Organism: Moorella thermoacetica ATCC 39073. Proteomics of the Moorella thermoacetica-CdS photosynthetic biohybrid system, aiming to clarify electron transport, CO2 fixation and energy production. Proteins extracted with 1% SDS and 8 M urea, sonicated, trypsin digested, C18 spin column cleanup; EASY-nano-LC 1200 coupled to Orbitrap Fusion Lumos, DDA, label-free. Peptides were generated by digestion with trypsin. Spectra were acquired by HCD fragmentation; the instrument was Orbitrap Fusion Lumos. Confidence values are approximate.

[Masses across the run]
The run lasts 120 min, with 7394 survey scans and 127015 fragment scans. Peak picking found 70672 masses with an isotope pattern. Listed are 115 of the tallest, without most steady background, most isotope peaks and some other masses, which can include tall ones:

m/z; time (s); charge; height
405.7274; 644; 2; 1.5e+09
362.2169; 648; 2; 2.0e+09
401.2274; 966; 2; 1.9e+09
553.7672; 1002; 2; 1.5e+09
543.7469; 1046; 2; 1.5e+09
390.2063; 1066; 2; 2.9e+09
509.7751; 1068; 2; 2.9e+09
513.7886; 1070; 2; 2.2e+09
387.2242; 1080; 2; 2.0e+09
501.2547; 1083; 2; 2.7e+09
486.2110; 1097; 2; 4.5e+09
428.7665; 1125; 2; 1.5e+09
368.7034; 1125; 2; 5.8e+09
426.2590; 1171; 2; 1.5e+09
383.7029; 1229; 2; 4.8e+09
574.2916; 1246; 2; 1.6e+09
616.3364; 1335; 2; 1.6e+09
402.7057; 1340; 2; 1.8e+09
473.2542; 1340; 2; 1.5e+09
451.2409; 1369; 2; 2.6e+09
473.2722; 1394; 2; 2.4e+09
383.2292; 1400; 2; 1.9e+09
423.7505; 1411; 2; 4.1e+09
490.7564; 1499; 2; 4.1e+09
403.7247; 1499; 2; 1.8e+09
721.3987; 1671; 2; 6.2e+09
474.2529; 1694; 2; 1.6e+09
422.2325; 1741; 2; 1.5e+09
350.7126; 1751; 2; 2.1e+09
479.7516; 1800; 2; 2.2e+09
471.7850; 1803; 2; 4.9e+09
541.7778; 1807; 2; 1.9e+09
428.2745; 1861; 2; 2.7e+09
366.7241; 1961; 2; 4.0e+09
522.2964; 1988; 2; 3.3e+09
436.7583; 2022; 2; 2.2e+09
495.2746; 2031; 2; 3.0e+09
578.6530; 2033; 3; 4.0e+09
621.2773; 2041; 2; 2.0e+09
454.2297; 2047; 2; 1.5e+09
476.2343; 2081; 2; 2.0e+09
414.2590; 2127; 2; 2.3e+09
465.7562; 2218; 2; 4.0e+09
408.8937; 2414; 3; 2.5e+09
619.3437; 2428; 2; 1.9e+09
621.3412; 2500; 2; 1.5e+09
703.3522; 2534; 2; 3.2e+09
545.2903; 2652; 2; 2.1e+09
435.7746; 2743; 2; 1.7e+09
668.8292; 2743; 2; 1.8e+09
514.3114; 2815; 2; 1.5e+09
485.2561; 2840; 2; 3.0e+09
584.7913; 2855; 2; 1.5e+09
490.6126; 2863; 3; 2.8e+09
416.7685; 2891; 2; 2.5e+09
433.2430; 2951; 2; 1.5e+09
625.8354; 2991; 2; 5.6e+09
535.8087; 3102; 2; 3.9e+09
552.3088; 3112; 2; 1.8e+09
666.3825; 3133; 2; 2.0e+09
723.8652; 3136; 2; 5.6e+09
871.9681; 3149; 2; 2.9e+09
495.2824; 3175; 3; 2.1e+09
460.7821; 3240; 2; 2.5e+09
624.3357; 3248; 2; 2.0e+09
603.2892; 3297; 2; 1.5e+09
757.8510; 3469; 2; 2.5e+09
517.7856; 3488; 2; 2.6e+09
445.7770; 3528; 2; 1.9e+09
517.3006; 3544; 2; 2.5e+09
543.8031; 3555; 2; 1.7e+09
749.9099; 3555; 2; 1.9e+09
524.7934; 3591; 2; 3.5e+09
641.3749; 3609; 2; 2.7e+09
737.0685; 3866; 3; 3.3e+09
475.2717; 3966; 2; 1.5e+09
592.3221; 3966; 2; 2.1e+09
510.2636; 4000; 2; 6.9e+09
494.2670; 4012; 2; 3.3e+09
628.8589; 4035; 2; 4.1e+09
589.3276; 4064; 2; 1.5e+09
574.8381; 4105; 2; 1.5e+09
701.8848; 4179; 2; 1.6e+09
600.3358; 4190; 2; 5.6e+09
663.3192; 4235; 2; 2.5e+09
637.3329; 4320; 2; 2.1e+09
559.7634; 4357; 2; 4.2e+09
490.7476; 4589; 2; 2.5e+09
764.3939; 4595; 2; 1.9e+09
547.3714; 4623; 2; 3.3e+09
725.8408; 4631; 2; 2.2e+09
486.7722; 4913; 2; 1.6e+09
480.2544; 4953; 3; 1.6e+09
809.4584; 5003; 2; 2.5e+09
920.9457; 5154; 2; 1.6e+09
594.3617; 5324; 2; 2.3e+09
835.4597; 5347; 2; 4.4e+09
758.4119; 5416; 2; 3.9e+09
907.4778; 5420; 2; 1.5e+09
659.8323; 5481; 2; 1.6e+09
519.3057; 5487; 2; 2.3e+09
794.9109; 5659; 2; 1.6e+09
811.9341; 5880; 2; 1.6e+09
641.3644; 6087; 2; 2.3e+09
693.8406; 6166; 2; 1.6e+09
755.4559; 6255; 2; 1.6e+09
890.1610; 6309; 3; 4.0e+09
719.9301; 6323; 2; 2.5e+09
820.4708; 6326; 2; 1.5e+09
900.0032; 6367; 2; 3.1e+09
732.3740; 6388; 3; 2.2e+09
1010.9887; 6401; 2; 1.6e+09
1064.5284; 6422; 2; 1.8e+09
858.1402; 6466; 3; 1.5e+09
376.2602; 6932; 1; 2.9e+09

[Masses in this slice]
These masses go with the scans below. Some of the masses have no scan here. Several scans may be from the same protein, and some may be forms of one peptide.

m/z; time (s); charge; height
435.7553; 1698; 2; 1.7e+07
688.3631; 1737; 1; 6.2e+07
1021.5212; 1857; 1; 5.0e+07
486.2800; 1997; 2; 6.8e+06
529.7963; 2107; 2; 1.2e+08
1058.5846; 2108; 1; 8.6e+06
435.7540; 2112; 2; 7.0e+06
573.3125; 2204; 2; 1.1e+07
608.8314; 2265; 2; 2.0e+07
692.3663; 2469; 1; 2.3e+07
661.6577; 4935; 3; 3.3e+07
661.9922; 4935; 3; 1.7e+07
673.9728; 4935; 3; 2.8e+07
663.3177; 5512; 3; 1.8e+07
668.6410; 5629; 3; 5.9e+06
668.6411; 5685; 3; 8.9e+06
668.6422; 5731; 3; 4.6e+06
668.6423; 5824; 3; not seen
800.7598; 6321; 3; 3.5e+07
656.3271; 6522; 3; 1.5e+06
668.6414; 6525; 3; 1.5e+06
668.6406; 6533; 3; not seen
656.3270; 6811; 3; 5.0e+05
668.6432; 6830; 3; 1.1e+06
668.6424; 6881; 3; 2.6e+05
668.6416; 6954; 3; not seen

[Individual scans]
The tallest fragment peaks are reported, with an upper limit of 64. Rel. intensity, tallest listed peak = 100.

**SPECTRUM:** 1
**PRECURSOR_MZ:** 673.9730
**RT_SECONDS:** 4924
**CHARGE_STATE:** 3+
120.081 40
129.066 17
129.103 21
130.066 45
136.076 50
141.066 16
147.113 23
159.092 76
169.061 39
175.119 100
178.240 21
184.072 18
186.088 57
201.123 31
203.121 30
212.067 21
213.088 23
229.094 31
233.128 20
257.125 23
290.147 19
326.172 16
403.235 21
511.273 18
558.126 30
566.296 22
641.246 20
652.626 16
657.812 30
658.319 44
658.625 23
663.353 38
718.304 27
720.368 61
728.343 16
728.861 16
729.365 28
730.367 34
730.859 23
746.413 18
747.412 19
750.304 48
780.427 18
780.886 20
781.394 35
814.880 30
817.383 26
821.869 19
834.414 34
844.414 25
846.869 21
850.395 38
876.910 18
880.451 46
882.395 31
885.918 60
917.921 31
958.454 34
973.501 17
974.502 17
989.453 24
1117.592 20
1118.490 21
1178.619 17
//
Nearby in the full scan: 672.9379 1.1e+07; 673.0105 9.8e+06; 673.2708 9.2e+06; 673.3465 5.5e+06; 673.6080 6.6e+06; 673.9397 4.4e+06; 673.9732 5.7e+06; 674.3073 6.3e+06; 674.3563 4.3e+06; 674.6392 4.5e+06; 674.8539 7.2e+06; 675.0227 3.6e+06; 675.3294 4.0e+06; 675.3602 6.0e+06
Possible peptides: no reliable match

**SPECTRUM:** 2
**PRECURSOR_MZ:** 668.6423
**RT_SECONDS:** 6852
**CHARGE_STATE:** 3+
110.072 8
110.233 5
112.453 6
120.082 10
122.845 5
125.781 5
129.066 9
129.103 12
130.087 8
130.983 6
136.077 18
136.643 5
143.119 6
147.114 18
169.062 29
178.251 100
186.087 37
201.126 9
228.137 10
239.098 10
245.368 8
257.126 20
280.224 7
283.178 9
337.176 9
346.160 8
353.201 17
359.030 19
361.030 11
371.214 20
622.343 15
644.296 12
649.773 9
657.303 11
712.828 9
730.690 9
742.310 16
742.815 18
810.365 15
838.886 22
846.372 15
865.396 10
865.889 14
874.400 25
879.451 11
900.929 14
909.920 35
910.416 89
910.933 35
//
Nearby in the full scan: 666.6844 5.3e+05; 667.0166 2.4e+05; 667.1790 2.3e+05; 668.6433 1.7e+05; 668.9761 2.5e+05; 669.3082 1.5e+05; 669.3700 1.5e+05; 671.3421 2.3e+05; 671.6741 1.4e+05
Possible peptides:
* GQAAGDLMITESAAEVFQK, carrying a potassium ion in place of a proton (+37.956 Da) at an undetermined site [40%]
Source protein: Copper amine oxidase-like protein (Moth_2343, Q2RG10), if the peptide is right
Peak annotations:
ion	m/z
imm. F	120.082
y(1)-H2O	129.103
y(1)-NH3	130.087
y(1)	147.114
b(2)-NH3	169.062
b(2)	186.087
b(3)	257.126
y(14)²⁺	810.365
y(15)²⁺	838.886
y(16)-H2O²⁺	865.396
y(16)-NH3²⁺	865.889
y(16)²⁺	874.400
y(8)	879.451
y(17)-H2O²⁺	900.929
y(17)²⁺	909.920

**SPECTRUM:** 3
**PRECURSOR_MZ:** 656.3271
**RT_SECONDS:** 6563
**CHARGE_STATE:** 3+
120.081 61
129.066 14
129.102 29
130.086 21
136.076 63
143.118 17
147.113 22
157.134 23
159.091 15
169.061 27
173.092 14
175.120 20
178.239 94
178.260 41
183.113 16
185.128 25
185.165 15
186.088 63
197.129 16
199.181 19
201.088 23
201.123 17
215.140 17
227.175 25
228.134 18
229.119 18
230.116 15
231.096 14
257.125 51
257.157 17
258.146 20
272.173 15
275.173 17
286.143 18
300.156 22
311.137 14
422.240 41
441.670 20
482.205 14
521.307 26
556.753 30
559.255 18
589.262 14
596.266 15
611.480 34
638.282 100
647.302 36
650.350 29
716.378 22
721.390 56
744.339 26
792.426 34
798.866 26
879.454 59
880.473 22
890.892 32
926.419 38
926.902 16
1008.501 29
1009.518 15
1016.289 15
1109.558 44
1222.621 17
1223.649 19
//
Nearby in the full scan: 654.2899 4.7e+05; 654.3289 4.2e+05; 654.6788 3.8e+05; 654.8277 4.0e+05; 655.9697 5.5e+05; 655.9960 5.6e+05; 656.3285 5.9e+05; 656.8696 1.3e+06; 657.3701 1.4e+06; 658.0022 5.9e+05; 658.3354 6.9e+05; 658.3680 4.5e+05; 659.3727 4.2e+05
Possible peptides:
* GQAAGDLMITESAAEVFQK isolated at M+1 [99%]
Source protein: Copper amine oxidase-like protein (Moth_2343, Q2RG10)
Peak annotations:
ion	m/z
imm. F	120.081
y(1)-H2O	129.102
y(1)-NH3	130.086
y(1)	147.113
b(2)-NH3	169.061
b(2)	186.088
internal SAA	230.116
b(3)	257.125
y(2)-NH3	258.146
y(2)	275.173
internal AEV	300.156
b(4)-NH3	311.137
y(3)	422.240
b(6)-H2O	482.205
y(4)	521.307
b(7)-NH3	596.266
y(5)	650.350
y(6)	721.390
b(8)	744.339
y(7)	792.426
y(8)	879.454
y(9)	1008.501
y(10)	1109.558
y(11)	1222.621

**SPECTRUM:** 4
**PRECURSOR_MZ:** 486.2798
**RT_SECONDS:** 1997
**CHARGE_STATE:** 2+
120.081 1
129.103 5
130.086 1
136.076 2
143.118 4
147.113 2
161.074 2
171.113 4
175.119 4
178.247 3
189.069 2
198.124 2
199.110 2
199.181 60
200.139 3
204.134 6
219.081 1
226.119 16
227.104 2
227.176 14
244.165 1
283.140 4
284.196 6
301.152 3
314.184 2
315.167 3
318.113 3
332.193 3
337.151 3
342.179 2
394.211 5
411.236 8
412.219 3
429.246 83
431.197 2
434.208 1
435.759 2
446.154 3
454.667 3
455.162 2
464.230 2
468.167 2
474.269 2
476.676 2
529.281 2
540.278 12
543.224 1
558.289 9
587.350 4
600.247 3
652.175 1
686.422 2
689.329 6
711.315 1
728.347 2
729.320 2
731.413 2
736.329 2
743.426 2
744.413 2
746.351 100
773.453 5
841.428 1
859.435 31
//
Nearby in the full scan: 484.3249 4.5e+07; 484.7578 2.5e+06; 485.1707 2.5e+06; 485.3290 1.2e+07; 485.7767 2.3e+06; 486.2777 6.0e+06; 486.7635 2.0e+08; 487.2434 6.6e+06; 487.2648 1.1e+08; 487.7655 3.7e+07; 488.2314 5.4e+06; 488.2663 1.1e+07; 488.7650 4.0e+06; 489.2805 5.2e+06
Possible peptides:
* GIIIGEGGQK [55%]
* TPSVIIGER [5%]
Peak annotations for the leading candidate:
ion	m/z
y(1)-H2O	129.103
y(1)-NH3	130.086
a(2)	143.118
y(1)	147.113
b(2)	171.113
b(3)	284.196
y(3)-H2O	314.184
y(3)-NH3	315.167
y(3)	332.193

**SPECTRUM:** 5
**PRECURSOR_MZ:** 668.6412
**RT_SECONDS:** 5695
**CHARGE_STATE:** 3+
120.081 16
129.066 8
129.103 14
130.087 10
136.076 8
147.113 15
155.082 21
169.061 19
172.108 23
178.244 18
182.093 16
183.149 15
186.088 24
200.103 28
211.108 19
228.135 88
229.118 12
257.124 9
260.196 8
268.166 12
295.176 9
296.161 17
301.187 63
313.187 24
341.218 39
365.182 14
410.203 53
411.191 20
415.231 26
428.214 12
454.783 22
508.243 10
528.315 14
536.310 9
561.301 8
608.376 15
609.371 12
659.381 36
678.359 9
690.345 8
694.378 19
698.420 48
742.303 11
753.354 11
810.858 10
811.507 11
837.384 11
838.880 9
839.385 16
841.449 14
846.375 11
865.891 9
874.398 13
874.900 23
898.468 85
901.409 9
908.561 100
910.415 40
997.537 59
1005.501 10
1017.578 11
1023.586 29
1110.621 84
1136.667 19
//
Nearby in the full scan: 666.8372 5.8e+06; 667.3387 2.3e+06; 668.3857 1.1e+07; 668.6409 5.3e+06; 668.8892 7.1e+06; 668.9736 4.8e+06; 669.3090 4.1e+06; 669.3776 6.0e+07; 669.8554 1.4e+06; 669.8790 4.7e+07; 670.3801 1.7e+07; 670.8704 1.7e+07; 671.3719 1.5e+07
Possible peptides: no peptide assigned

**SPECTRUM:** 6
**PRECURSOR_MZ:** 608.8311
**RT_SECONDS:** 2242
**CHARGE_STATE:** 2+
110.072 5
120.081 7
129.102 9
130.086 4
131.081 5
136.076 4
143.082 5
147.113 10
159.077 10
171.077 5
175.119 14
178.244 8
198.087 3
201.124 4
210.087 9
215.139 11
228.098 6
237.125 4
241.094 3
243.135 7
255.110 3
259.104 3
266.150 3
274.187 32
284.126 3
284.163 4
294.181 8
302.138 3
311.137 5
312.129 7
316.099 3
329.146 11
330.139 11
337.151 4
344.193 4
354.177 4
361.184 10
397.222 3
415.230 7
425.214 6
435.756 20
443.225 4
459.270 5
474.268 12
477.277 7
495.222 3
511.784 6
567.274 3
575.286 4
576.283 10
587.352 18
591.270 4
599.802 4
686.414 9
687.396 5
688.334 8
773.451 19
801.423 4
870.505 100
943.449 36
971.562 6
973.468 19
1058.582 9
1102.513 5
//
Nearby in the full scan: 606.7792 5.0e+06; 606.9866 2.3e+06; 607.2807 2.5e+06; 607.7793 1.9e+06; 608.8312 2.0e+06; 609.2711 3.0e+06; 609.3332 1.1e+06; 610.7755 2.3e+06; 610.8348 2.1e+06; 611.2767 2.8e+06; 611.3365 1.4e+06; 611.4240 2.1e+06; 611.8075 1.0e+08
Possible peptides:
* ASSTPSVIIGER [99%]
Source protein: Copper amine oxidase-like protein (Moth_2343, Q2RG10)
Peak annotations:
ion	m/z
a(2)	131.081
b(2)	159.077
y(1)	175.119
b(3)-H2O	228.098
internal PSV-H2O	266.150
internal PSV	284.163
b(4)-H2O	329.146
y(3)	361.184
y(8)²⁺	435.756
y(4)	474.268
y(9)-H2O²⁺	477.277
y(5)	587.352
y(6)	686.414
y(7)	773.451
y(8)	870.505
y(10)	1058.582

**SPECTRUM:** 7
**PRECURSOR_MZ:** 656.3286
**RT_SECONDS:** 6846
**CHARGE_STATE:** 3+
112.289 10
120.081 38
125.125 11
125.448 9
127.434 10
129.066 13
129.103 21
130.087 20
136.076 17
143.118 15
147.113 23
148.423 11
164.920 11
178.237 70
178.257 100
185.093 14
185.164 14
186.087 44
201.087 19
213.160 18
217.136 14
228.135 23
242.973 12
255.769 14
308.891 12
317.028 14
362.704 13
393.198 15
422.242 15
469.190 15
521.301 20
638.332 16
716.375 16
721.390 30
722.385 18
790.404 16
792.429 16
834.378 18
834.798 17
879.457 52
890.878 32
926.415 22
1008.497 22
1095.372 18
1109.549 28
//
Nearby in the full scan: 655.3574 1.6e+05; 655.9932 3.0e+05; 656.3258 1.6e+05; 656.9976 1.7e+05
Possible peptides:
* GQAAGDLMITESAAEVFQK isolated at M+1 [99%]
Source protein: Copper amine oxidase-like protein (Moth_2343, Q2RG10)
Peak annotations:
ion	m/z
imm. F	120.081
y(1)-H2O	129.103
y(1)-NH3	130.087
y(1)	147.113
b(2)	186.087
y(3)	422.242
y(4)	521.301
y(6)	721.390
y(7)	792.429
y(8)	879.457
y(9)	1008.497
y(10)	1109.549

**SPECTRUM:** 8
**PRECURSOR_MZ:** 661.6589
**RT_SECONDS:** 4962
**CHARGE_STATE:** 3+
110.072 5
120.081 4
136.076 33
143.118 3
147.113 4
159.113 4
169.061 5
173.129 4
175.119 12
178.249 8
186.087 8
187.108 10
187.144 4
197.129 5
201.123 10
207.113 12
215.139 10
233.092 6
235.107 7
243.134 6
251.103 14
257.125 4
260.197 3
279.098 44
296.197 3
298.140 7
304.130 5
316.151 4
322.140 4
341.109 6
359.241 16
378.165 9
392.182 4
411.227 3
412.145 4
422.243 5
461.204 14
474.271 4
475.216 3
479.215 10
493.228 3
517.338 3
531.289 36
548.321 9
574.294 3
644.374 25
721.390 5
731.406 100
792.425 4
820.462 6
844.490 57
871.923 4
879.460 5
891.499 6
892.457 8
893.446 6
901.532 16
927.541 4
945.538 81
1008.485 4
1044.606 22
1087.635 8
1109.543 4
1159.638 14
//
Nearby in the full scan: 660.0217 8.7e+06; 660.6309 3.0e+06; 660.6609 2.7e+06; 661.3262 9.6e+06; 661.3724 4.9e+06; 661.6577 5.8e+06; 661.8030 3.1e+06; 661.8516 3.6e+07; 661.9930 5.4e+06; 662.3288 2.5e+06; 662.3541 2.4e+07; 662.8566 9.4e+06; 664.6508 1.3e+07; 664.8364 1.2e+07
Possible peptides:
* GQAAGDLM(+15.99)ITESAAEVFQK isolated at M+1 [85%]
Source protein: Copper amine oxidase-like protein (Moth_2343, Q2RG10)
Peak annotations:
ion	m/z
imm. F	120.081
y(1)	147.113
b(2)-NH3	169.061
b(2)	186.087
b(3)	257.125
y(3)	422.243
y(6)	721.390
y(7)	792.425
y(8)	879.460
y(10)	1109.543

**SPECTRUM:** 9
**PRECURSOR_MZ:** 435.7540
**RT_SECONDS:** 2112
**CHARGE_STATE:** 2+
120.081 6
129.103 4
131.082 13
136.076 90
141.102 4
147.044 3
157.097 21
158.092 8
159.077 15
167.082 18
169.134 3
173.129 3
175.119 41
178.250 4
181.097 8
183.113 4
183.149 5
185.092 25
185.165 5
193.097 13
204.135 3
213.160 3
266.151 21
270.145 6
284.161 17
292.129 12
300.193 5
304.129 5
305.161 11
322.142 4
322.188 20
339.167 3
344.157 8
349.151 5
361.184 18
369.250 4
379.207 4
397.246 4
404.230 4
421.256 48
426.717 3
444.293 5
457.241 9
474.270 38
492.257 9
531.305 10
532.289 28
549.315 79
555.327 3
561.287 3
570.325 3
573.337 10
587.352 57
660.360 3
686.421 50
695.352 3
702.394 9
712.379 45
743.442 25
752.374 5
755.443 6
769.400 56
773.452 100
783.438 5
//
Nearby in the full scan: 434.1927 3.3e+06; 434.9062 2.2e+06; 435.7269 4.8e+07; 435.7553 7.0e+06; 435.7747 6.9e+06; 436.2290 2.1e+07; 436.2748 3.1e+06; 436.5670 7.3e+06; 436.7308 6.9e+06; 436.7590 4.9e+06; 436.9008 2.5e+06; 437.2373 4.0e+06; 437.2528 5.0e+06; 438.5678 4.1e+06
Against scan 6, the neutral mass is about 346.15 Da lighter. Recurring here: scan 6's y(1), y(3), y(4), y(5), y(6) and y(7).
Possible peptides:
* PSVIIGER [99%]
Source protein: Copper amine oxidase-like protein (Moth_2343, Q2RG10)
Peak annotations:
ion	m/z
a(2)	157.097
y(1)-NH3	158.092
b(2)-H2O	167.082
y(1)	175.119
b(2)	185.092
internal VI-CO	185.165
internal VI	213.160
b(3)-H2O	266.151
b(3)	284.161
internal SVI	300.193
y(3)-NH3	344.157
y(3)	361.184
a(4)	369.250
b(4)	397.246
y(4)-NH3	457.241
y(4)	474.270
y(5)-NH3	570.325
y(5)	587.352
y(6)	686.421
y(7)-H2O	755.443
y(7)	773.452

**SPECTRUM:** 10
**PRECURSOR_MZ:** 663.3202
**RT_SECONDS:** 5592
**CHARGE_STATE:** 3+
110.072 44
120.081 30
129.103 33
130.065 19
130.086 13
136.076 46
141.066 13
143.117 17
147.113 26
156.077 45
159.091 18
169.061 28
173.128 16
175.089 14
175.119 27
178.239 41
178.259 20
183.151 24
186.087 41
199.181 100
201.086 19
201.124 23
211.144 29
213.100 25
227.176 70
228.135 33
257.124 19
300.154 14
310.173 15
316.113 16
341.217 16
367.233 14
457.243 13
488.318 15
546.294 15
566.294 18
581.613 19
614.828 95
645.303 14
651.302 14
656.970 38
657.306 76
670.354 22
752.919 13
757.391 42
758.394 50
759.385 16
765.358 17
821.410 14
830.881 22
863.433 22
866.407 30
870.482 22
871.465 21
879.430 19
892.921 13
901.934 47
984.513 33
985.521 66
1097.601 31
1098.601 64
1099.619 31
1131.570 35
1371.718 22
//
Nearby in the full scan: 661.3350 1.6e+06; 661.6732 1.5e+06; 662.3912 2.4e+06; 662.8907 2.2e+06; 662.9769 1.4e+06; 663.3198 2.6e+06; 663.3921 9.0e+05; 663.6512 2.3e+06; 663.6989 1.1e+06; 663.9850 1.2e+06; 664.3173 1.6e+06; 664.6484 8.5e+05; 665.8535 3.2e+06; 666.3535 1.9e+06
Possible peptides: not identified

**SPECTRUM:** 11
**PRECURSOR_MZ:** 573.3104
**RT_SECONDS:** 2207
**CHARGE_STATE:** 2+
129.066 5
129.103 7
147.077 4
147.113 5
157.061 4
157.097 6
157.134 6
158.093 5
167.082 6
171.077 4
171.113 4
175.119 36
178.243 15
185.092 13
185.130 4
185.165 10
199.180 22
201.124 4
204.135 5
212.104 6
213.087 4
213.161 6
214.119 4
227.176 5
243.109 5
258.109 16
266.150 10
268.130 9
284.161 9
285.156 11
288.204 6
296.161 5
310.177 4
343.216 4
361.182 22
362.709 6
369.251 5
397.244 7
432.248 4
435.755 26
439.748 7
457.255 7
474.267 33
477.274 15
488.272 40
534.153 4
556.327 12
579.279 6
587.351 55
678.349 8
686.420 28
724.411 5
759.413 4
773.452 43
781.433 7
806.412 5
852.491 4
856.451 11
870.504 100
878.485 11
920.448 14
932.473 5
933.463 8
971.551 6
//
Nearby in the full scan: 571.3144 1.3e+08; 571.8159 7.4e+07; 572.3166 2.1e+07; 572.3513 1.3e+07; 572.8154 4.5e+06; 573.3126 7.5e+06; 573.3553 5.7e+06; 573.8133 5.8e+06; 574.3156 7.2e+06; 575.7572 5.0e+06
Relative to scan 6, the neutral mass is about 71.04 Da lighter. The peaks in common include that scan's y(1), y(3), y(4), y(5), y(6), y(7), y(8) and y(8)²⁺.
Possible peptides:
* SSTPSVIIGER [99%]
Source protein: Copper amine oxidase-like protein (Moth_2343, Q2RG10)
Peak annotations:
ion	m/z
a(2)	147.077
b(2)-H2O	157.061
internal PS-CO	157.097
y(1)-NH3	158.093
internal PS-H2O	167.082
internal IG	171.113
y(1)	175.119
internal PS	185.092
internal VI-CO	185.165
internal II-CO	199.180
internal VI	213.161
internal II	227.176
b(3)-H2O	258.109
internal PSV-H2O	266.150
internal PSV	284.161
y(3)	361.182
internal PSVI	397.244
y(8)²⁺	435.755
y(4)	474.267
y(9)-H2O²⁺	477.274
y(5)	587.351
y(6)	686.420
y(7)	773.452
y(8)-H2O	852.491
y(8)	870.504
y(9)	971.551

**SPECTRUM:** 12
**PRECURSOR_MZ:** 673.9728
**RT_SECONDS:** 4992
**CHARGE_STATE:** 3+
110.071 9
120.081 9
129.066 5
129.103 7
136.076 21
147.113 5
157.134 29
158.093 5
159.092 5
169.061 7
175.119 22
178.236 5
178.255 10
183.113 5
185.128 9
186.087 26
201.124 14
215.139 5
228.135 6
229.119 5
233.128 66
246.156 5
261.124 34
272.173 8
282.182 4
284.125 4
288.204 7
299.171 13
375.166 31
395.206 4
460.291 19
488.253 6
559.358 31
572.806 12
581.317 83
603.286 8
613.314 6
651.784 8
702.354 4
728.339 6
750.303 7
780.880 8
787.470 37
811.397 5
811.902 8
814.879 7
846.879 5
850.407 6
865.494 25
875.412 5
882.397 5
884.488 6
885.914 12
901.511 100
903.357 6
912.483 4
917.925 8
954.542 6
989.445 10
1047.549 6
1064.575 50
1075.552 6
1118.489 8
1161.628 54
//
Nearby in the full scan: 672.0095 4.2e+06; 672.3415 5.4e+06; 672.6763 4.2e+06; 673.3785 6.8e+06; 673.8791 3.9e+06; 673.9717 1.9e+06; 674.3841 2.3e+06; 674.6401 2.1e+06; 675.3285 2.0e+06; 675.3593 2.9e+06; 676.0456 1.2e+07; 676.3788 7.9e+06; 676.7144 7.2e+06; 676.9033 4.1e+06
Possible peptides: unknown

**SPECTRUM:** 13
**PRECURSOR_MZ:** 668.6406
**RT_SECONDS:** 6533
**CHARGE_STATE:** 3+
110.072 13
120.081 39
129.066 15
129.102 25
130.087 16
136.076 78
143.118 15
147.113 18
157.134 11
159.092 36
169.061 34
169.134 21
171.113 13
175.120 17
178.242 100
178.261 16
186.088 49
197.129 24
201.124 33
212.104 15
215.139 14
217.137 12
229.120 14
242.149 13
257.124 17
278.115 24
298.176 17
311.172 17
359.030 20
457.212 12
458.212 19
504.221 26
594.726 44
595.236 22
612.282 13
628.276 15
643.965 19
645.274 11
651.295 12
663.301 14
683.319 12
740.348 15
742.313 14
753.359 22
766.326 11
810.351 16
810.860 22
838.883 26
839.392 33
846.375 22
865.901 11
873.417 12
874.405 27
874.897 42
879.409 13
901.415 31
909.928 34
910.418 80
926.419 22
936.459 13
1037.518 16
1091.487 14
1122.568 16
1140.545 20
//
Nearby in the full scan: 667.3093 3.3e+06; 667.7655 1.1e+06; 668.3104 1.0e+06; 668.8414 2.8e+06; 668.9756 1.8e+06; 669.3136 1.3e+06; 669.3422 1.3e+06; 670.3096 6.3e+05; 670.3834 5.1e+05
Possible peptides: unassigned

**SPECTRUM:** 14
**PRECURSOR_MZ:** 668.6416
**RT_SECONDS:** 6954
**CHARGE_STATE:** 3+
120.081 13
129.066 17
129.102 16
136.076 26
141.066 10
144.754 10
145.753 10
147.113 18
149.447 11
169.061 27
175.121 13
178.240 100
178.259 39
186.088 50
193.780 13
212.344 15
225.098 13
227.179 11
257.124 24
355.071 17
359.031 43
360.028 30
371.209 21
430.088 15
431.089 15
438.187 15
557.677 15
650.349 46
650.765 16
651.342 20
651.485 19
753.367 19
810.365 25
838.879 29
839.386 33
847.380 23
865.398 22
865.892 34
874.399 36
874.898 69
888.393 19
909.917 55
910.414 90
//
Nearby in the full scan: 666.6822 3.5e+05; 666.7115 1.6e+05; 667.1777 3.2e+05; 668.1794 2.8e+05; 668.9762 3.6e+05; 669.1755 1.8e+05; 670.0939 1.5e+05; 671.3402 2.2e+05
Possible peptides:
* GQAAGDLMITESAAEVFQK with a calcium ion in place of two protons (+37.947 Da); the site is not settled [40%]
Source protein: Copper amine oxidase-like protein (Moth_2343, Q2RG10), if the peptide is right
Peak annotations:
ion	m/z
imm. F	120.081
y(1)-H2O	129.102
y(1)	147.113
b(2)-NH3	169.061
b(2)	186.088
b(3)	257.124
y(5)	650.349
y(14)²⁺	810.365
y(15)²⁺	838.879
y(15)²⁺ isotope	839.386
y(16)-H2O²⁺	865.398
y(16)-NH3²⁺	865.892
y(16)²⁺	874.399
y(16)²⁺ isotope	874.898
y(17)²⁺	909.917
y(17)²⁺ isotope	910.414

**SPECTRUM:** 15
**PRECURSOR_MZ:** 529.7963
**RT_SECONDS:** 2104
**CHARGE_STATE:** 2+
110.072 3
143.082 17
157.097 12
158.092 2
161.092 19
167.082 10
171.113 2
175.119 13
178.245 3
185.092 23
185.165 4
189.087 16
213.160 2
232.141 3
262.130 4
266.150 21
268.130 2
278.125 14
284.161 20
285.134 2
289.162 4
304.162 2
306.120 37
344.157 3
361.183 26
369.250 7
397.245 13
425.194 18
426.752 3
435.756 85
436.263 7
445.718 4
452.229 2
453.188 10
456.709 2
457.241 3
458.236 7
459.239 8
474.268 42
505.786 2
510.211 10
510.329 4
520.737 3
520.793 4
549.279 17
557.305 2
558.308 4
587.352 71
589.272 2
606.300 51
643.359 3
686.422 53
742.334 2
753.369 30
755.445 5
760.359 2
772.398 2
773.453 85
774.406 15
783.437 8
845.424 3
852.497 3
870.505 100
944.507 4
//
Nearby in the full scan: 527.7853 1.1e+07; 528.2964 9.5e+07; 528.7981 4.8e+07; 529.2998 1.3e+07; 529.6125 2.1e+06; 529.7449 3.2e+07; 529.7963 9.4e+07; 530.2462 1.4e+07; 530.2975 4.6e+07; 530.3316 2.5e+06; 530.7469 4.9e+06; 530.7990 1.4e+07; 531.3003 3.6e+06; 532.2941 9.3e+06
Against scan 11, the neutral mass is about 87.03 Da lighter. The peaks in common include scan 11's y(1), y(3), y(4), y(5), y(6), y(7), y(8) and y(8)²⁺.
Possible peptides:
* STPSVIIGER [99%]
Source protein: Copper amine oxidase-like protein (Moth_2343, Q2RG10)
Peak annotations:
ion	m/z
internal PS-CO	157.097
y(1)-NH3	158.092
a(2)	161.092
internal PS-H2O	167.082
internal IG	171.113
y(1)	175.119
internal PS	185.092
internal VI-CO	185.165
b(2)	189.087
internal VI	213.160
internal PSV-H2O	266.150
b(3)-H2O	268.130
internal PSV	284.161
y(2)	304.162
y(3)-NH3	344.157
y(3)	361.183
internal PSVI	397.245
y(8)-H2O²⁺	426.752
y(8)²⁺	435.756
y(4)-NH3	457.241
y(4)	474.268
internal PSVII	510.329
prec-H2O²⁺	520.793
y(5)	587.352
y(6)	686.422
y(7)-H2O	755.445
y(7)	773.453
y(8)-H2O	852.497
y(8)	870.505

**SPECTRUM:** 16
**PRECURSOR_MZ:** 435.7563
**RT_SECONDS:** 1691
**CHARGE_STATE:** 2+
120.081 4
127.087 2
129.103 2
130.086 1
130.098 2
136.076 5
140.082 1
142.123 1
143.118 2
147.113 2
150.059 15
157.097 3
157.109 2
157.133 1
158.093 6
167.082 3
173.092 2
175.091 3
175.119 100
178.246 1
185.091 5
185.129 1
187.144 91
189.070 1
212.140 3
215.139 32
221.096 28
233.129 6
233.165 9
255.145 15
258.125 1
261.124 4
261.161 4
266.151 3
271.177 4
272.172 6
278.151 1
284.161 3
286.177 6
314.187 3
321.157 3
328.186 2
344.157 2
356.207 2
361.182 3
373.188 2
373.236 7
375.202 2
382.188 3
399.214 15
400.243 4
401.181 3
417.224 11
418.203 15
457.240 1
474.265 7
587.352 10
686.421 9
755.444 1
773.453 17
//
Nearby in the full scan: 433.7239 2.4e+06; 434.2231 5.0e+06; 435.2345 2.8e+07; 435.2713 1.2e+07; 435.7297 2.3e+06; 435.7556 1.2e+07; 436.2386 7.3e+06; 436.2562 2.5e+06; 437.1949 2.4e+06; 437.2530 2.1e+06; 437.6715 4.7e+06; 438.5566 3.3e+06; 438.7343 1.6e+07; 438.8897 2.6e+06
The same precursor as scan 9, but 7 min earlier. The peaks in common include that scan's b(2), b(3), y(1), y(3), y(4), y(5), y(6) and y(7).
Possible peptides:
* PSVIIGER [99%]
Source protein: Copper amine oxidase-like protein (Moth_2343, Q2RG10)
Peak annotations:
ion	m/z
a(2)	157.097
y(1)-H2O	157.109
y(1)-NH3	158.093
b(2)-H2O	167.082
y(1)	175.119
b(2)	185.091
b(3)-H2O	266.151
b(3)	284.161
y(3)-NH3	344.157
y(3)	361.182
y(4)-NH3	457.240
y(4)	474.265
y(5)	587.352
y(6)	686.421
y(7)-H2O	755.444
y(7)	773.453

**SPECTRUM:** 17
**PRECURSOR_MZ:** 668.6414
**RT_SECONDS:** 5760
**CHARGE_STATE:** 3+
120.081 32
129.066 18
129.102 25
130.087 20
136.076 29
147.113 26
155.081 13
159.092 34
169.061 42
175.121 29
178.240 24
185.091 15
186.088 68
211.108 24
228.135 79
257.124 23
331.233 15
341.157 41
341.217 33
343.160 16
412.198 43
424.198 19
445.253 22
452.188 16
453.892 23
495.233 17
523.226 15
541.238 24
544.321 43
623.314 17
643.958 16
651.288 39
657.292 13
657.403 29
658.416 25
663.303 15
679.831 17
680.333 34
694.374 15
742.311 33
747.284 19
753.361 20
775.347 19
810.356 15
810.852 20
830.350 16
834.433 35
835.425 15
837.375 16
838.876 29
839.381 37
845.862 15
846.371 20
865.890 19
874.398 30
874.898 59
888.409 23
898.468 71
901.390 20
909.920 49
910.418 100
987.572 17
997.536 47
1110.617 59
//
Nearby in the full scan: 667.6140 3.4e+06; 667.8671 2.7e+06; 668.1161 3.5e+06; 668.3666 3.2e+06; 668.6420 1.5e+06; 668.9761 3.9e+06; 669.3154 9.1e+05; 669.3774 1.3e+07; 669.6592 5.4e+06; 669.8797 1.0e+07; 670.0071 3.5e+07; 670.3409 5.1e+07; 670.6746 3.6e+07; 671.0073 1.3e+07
Possible peptides: unassigned

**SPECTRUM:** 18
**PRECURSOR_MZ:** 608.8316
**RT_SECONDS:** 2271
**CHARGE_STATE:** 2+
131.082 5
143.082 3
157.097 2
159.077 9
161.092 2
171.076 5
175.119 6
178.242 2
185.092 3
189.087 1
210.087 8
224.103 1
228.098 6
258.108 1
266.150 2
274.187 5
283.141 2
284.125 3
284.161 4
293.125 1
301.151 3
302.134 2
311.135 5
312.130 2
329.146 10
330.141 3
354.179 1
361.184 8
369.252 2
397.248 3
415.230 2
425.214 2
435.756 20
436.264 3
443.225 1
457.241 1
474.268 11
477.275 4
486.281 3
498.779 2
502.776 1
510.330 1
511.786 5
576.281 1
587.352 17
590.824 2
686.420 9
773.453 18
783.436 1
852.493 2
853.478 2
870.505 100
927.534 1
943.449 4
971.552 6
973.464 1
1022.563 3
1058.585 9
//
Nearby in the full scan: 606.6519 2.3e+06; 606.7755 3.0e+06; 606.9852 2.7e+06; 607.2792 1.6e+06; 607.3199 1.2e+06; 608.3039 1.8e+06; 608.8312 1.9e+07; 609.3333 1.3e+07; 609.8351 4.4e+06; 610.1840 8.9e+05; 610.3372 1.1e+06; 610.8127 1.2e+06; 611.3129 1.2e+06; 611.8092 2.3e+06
Same precursor as scan 6 and at about the same time. The peaks in common include scan 6's y(3), y(4), y(5), y(6), y(7), y(8), y(8)²⁺ and y(10).
Possible peptides:
* ASSTPSVIIGER [99%]
Source protein: Copper amine oxidase-like protein (Moth_2343, Q2RG10)
Peak annotations:
ion	m/z
a(2)	131.082
internal PS-CO	157.097
b(2)	159.077
internal ST-CO	161.092
internal ST-H2O	171.076
y(1)	175.119
internal PS	185.092
internal ST	189.087
b(3)-H2O	228.098
internal PSV-H2O	266.150
internal PSV	284.161
b(4)-H2O	329.146
y(3)	361.184
internal PSVI	397.248
y(8)²⁺	435.756
y(4)-NH3	457.241
y(4)	474.268
y(9)-H2O²⁺	477.275
y(9)²⁺	486.281
internal PSVII	510.330
y(5)	587.352
y(6)	686.420
y(7)	773.453
y(8)-H2O	852.493
y(8)-NH3	853.478
y(8)	870.505
y(9)	971.552
y(10)	1058.585

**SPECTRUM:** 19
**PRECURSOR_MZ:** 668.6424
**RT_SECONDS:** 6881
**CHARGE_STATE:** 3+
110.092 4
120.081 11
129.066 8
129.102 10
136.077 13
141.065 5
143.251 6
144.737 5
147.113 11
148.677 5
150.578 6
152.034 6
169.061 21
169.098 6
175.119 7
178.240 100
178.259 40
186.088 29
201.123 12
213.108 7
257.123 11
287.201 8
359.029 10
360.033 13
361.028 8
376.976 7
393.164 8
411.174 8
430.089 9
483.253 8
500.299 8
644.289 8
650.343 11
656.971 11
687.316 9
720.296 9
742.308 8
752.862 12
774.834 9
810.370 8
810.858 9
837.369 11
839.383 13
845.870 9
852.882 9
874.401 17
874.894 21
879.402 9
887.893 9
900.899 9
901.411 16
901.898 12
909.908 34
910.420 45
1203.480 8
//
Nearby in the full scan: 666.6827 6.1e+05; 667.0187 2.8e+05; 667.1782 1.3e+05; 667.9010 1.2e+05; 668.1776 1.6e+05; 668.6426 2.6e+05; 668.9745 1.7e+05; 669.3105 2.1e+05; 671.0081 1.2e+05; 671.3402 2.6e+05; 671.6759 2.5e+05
Possible peptides:
* GQAAGDLMITESAAEVFQK + a potassium ion in place of a proton (+37.956 Da) (site open) [40%]
Source protein: Copper amine oxidase-like protein (Moth_2343, Q2RG10), if the peptide is right
Peak annotations:
ion	m/z
imm. F	120.081
y(1)-H2O	129.102
y(1)	147.113
b(2)-NH3	169.061
b(2)	186.088
b(3)	257.123
y(5)	650.343
y(12)-H2O²⁺	687.316
y(13)²⁺	752.862
y(14)²⁺	810.370
y(16)²⁺	874.401
y(17)-H2O²⁺	900.899
y(17)-NH3²⁺	901.411
y(17)²⁺	909.908

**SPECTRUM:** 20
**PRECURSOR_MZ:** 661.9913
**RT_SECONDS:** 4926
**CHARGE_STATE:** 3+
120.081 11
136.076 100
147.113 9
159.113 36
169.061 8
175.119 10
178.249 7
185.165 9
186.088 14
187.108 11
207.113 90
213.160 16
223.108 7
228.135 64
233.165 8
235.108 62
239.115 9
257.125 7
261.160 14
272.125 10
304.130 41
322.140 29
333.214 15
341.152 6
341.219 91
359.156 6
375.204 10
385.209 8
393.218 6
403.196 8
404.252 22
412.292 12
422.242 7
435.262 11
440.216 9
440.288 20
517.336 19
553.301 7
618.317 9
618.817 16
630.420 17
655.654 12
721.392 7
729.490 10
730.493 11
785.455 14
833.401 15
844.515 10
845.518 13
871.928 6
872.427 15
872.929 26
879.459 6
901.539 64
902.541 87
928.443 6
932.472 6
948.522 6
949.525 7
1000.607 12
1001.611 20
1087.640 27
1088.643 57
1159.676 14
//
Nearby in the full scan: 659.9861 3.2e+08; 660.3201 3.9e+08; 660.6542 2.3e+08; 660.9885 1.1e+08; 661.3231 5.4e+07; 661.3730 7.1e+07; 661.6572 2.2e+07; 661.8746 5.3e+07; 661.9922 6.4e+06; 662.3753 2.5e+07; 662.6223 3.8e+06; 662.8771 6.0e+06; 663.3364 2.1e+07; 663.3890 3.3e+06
Possible peptides:
* GQAAGDLM(+15.99)ITESAAEVFQK isolated at M+2 [55%]
Source protein: Copper amine oxidase-like protein (Moth_2343, Q2RG10), if the peptide is right
Peak annotations:
ion	m/z
imm. F	120.081
y(1)	147.113
b(2)-NH3	169.061
b(2)	186.088
b(3)-H2O	239.115
b(3)	257.125
y(4)²⁺	261.160
y(3)	422.242
prec-NH3³⁺	655.654
y(6)	721.392
y(8)	879.459

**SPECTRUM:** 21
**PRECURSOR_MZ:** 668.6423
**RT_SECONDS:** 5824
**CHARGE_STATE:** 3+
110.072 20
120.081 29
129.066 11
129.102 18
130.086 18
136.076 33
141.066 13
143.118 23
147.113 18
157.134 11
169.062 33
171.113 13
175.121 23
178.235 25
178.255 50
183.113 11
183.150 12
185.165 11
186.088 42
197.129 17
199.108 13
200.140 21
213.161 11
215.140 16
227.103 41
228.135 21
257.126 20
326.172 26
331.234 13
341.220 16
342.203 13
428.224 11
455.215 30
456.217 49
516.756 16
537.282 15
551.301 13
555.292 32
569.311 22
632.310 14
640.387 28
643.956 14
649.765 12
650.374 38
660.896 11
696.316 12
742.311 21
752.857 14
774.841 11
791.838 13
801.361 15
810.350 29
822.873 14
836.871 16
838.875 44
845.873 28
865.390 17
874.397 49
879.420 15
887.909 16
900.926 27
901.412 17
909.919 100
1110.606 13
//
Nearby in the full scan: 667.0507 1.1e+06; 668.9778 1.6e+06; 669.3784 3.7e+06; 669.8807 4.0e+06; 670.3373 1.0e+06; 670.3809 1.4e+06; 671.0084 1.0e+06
Possible peptides: unidentified

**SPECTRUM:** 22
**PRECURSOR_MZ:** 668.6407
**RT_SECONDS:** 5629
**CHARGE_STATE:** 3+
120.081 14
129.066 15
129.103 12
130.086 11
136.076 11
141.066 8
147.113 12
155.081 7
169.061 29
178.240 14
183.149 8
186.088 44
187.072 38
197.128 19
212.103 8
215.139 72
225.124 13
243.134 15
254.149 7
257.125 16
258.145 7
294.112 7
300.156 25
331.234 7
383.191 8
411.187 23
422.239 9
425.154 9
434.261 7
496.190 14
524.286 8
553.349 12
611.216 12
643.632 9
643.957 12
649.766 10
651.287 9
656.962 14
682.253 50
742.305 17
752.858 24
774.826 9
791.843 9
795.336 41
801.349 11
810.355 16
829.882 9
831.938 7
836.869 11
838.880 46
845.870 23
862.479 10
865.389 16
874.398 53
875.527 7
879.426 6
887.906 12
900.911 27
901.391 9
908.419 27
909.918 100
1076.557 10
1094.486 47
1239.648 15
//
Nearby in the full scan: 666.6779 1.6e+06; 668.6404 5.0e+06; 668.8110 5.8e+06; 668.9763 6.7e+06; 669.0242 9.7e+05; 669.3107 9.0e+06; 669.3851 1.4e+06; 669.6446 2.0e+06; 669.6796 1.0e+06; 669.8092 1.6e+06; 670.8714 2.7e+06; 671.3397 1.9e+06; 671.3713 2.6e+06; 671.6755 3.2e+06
Possible peptides:
* GQAAGDLMITESAAEVFQK with a calcium ion in place of two protons (+37.947 Da); the site is not settled [40%]
Source protein: Copper amine oxidase-like protein (Moth_2343, Q2RG10), if the peptide is right
Peak annotations:
ion	m/z
imm. F	120.081
y(1)-H2O	129.103
y(1)-NH3	130.086
y(1)	147.113
b(2)-NH3	169.061
b(2)	186.088
b(3)	257.125
y(2)-NH3	258.145
y(3)	422.239
y(6)-NH3	742.305
y(13)²⁺	752.858
y(15)-H2O²⁺	829.882
y(15)²⁺	838.880
y(16)-H2O²⁺	865.389
y(16)²⁺	874.398
y(17)-H2O²⁺	900.911
y(17)²⁺	909.918

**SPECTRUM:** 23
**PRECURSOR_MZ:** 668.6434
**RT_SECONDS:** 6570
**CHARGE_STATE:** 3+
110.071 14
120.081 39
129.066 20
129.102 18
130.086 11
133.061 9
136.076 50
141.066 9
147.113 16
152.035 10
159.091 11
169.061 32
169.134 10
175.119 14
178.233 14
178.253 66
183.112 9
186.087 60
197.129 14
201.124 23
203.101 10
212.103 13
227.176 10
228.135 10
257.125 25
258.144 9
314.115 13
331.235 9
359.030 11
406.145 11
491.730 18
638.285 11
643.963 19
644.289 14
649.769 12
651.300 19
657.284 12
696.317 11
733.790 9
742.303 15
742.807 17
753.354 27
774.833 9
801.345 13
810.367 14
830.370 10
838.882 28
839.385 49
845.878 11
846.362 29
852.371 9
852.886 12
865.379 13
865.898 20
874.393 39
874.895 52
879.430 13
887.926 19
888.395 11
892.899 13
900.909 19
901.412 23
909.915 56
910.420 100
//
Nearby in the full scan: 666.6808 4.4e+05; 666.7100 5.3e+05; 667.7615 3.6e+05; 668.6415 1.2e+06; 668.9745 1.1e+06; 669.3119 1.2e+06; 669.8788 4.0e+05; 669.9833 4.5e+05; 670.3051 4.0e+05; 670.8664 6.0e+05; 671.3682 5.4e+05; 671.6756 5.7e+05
Possible peptides:
* GQAAGDLMITESAAEVFQK and a potassium ion in place of a proton (+37.956 Da), position not fixed by the fragments [40%]
Source protein: Copper amine oxidase-like protein (Moth_2343, Q2RG10), if the peptide is right
Peak annotations:
ion	m/z
imm. F	120.081
y(1)-H2O	129.102
y(1)-NH3	130.086
y(1)	147.113
b(2)-NH3	169.061
b(2)	186.087
b(3)	257.125
y(2)-NH3	258.144
y(12)²⁺	696.317
y(6)-NH3	742.303
y(14)²⁺	810.367
y(7)	830.370
y(15)²⁺	838.882
y(15)²⁺ isotope	839.385
y(16)-NH3²⁺	865.898
y(16)²⁺	874.393
y(16)²⁺ isotope	874.895
y(17)-H2O²⁺	900.909
y(17)-NH3²⁺	901.412
y(17)²⁺	909.915
y(17)²⁺ isotope	910.420

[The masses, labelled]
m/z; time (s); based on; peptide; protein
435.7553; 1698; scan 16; PSVIIGER; Copper amine oxidase-like protein (Q2RG10)
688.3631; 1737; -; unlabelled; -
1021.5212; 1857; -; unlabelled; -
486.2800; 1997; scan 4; GIIIGEGGQK (uncertain); -
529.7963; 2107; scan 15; STPSVIIGER; Copper amine oxidase-like protein (Q2RG10)
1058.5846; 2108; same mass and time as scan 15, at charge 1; STPSVIIGER; Copper amine oxidase-like protein (Q2RG10)
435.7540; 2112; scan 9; PSVIIGER; Copper amine oxidase-like protein (Q2RG10)
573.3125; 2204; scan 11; SSTPSVIIGER; Copper amine oxidase-like protein (Q2RG10)
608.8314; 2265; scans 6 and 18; ASSTPSVIIGER; Copper amine oxidase-like protein (Q2RG10)
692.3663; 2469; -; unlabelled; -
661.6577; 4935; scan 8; GQAAGDLM(+15.99)ITESAAEVFQK isolated at M+1; Copper amine oxidase-like protein (Q2RG10)
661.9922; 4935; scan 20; GQAAGDLM(+15.99)ITESAAEVFQK isolated at M+2 (uncertain); Copper amine oxidase-like protein (Q2RG10), if the peptide is right
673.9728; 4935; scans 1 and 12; unlabelled; -
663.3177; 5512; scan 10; unlabelled; -
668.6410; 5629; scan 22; GQAAGDLMITESAAEVFQK with a calcium ion in place of two protons (+37.947 Da); the site is not settled (only a guess); Copper amine oxidase-like protein (Q2RG10), if the peptide is right
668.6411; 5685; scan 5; unlabelled; -
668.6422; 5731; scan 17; unlabelled; -
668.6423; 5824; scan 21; unlabelled; -
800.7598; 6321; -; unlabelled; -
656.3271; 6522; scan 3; GQAAGDLMITESAAEVFQK isolated at M+1; Copper amine oxidase-like protein (Q2RG10)
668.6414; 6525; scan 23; GQAAGDLMITESAAEVFQK with a potassium ion in place of a proton (+37.956 Da) (unlocalised) (only a guess); Copper amine oxidase-like protein (Q2RG10), if the peptide is right
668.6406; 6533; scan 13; unlabelled; -
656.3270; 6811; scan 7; GQAAGDLMITESAAEVFQK isolated at M+1; Copper amine oxidase-like protein (Q2RG10)
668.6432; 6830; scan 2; GQAAGDLMITESAAEVFQK and a potassium ion in place of a proton (+37.956 Da), position not fixed by the fragments (only a guess); Copper amine oxidase-like protein (Q2RG10), if the peptide is right
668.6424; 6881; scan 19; GQAAGDLMITESAAEVFQK, carrying a potassium ion in place of a proton (+37.956 Da) at an undetermined site (only a guess); Copper amine oxidase-like protein (Q2RG10), if the peptide is right
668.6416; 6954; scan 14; GQAAGDLMITESAAEVFQK with a calcium ion in place of two protons (+37.947 Da); the site is not settled (only a guess); Copper amine oxidase-like protein (Q2RG10), if the peptide is right

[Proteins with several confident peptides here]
- Scans 3, 6, 7, 8, 9, 11, 15, 16 and 18: 5 peptides of Copper amine oxidase-like protein (Moth_2343, Q2RG10). These scans cover residues 462-492 of its 751 residues. Scans 2, 14, 19, 20, 22 and 23 may belong here too.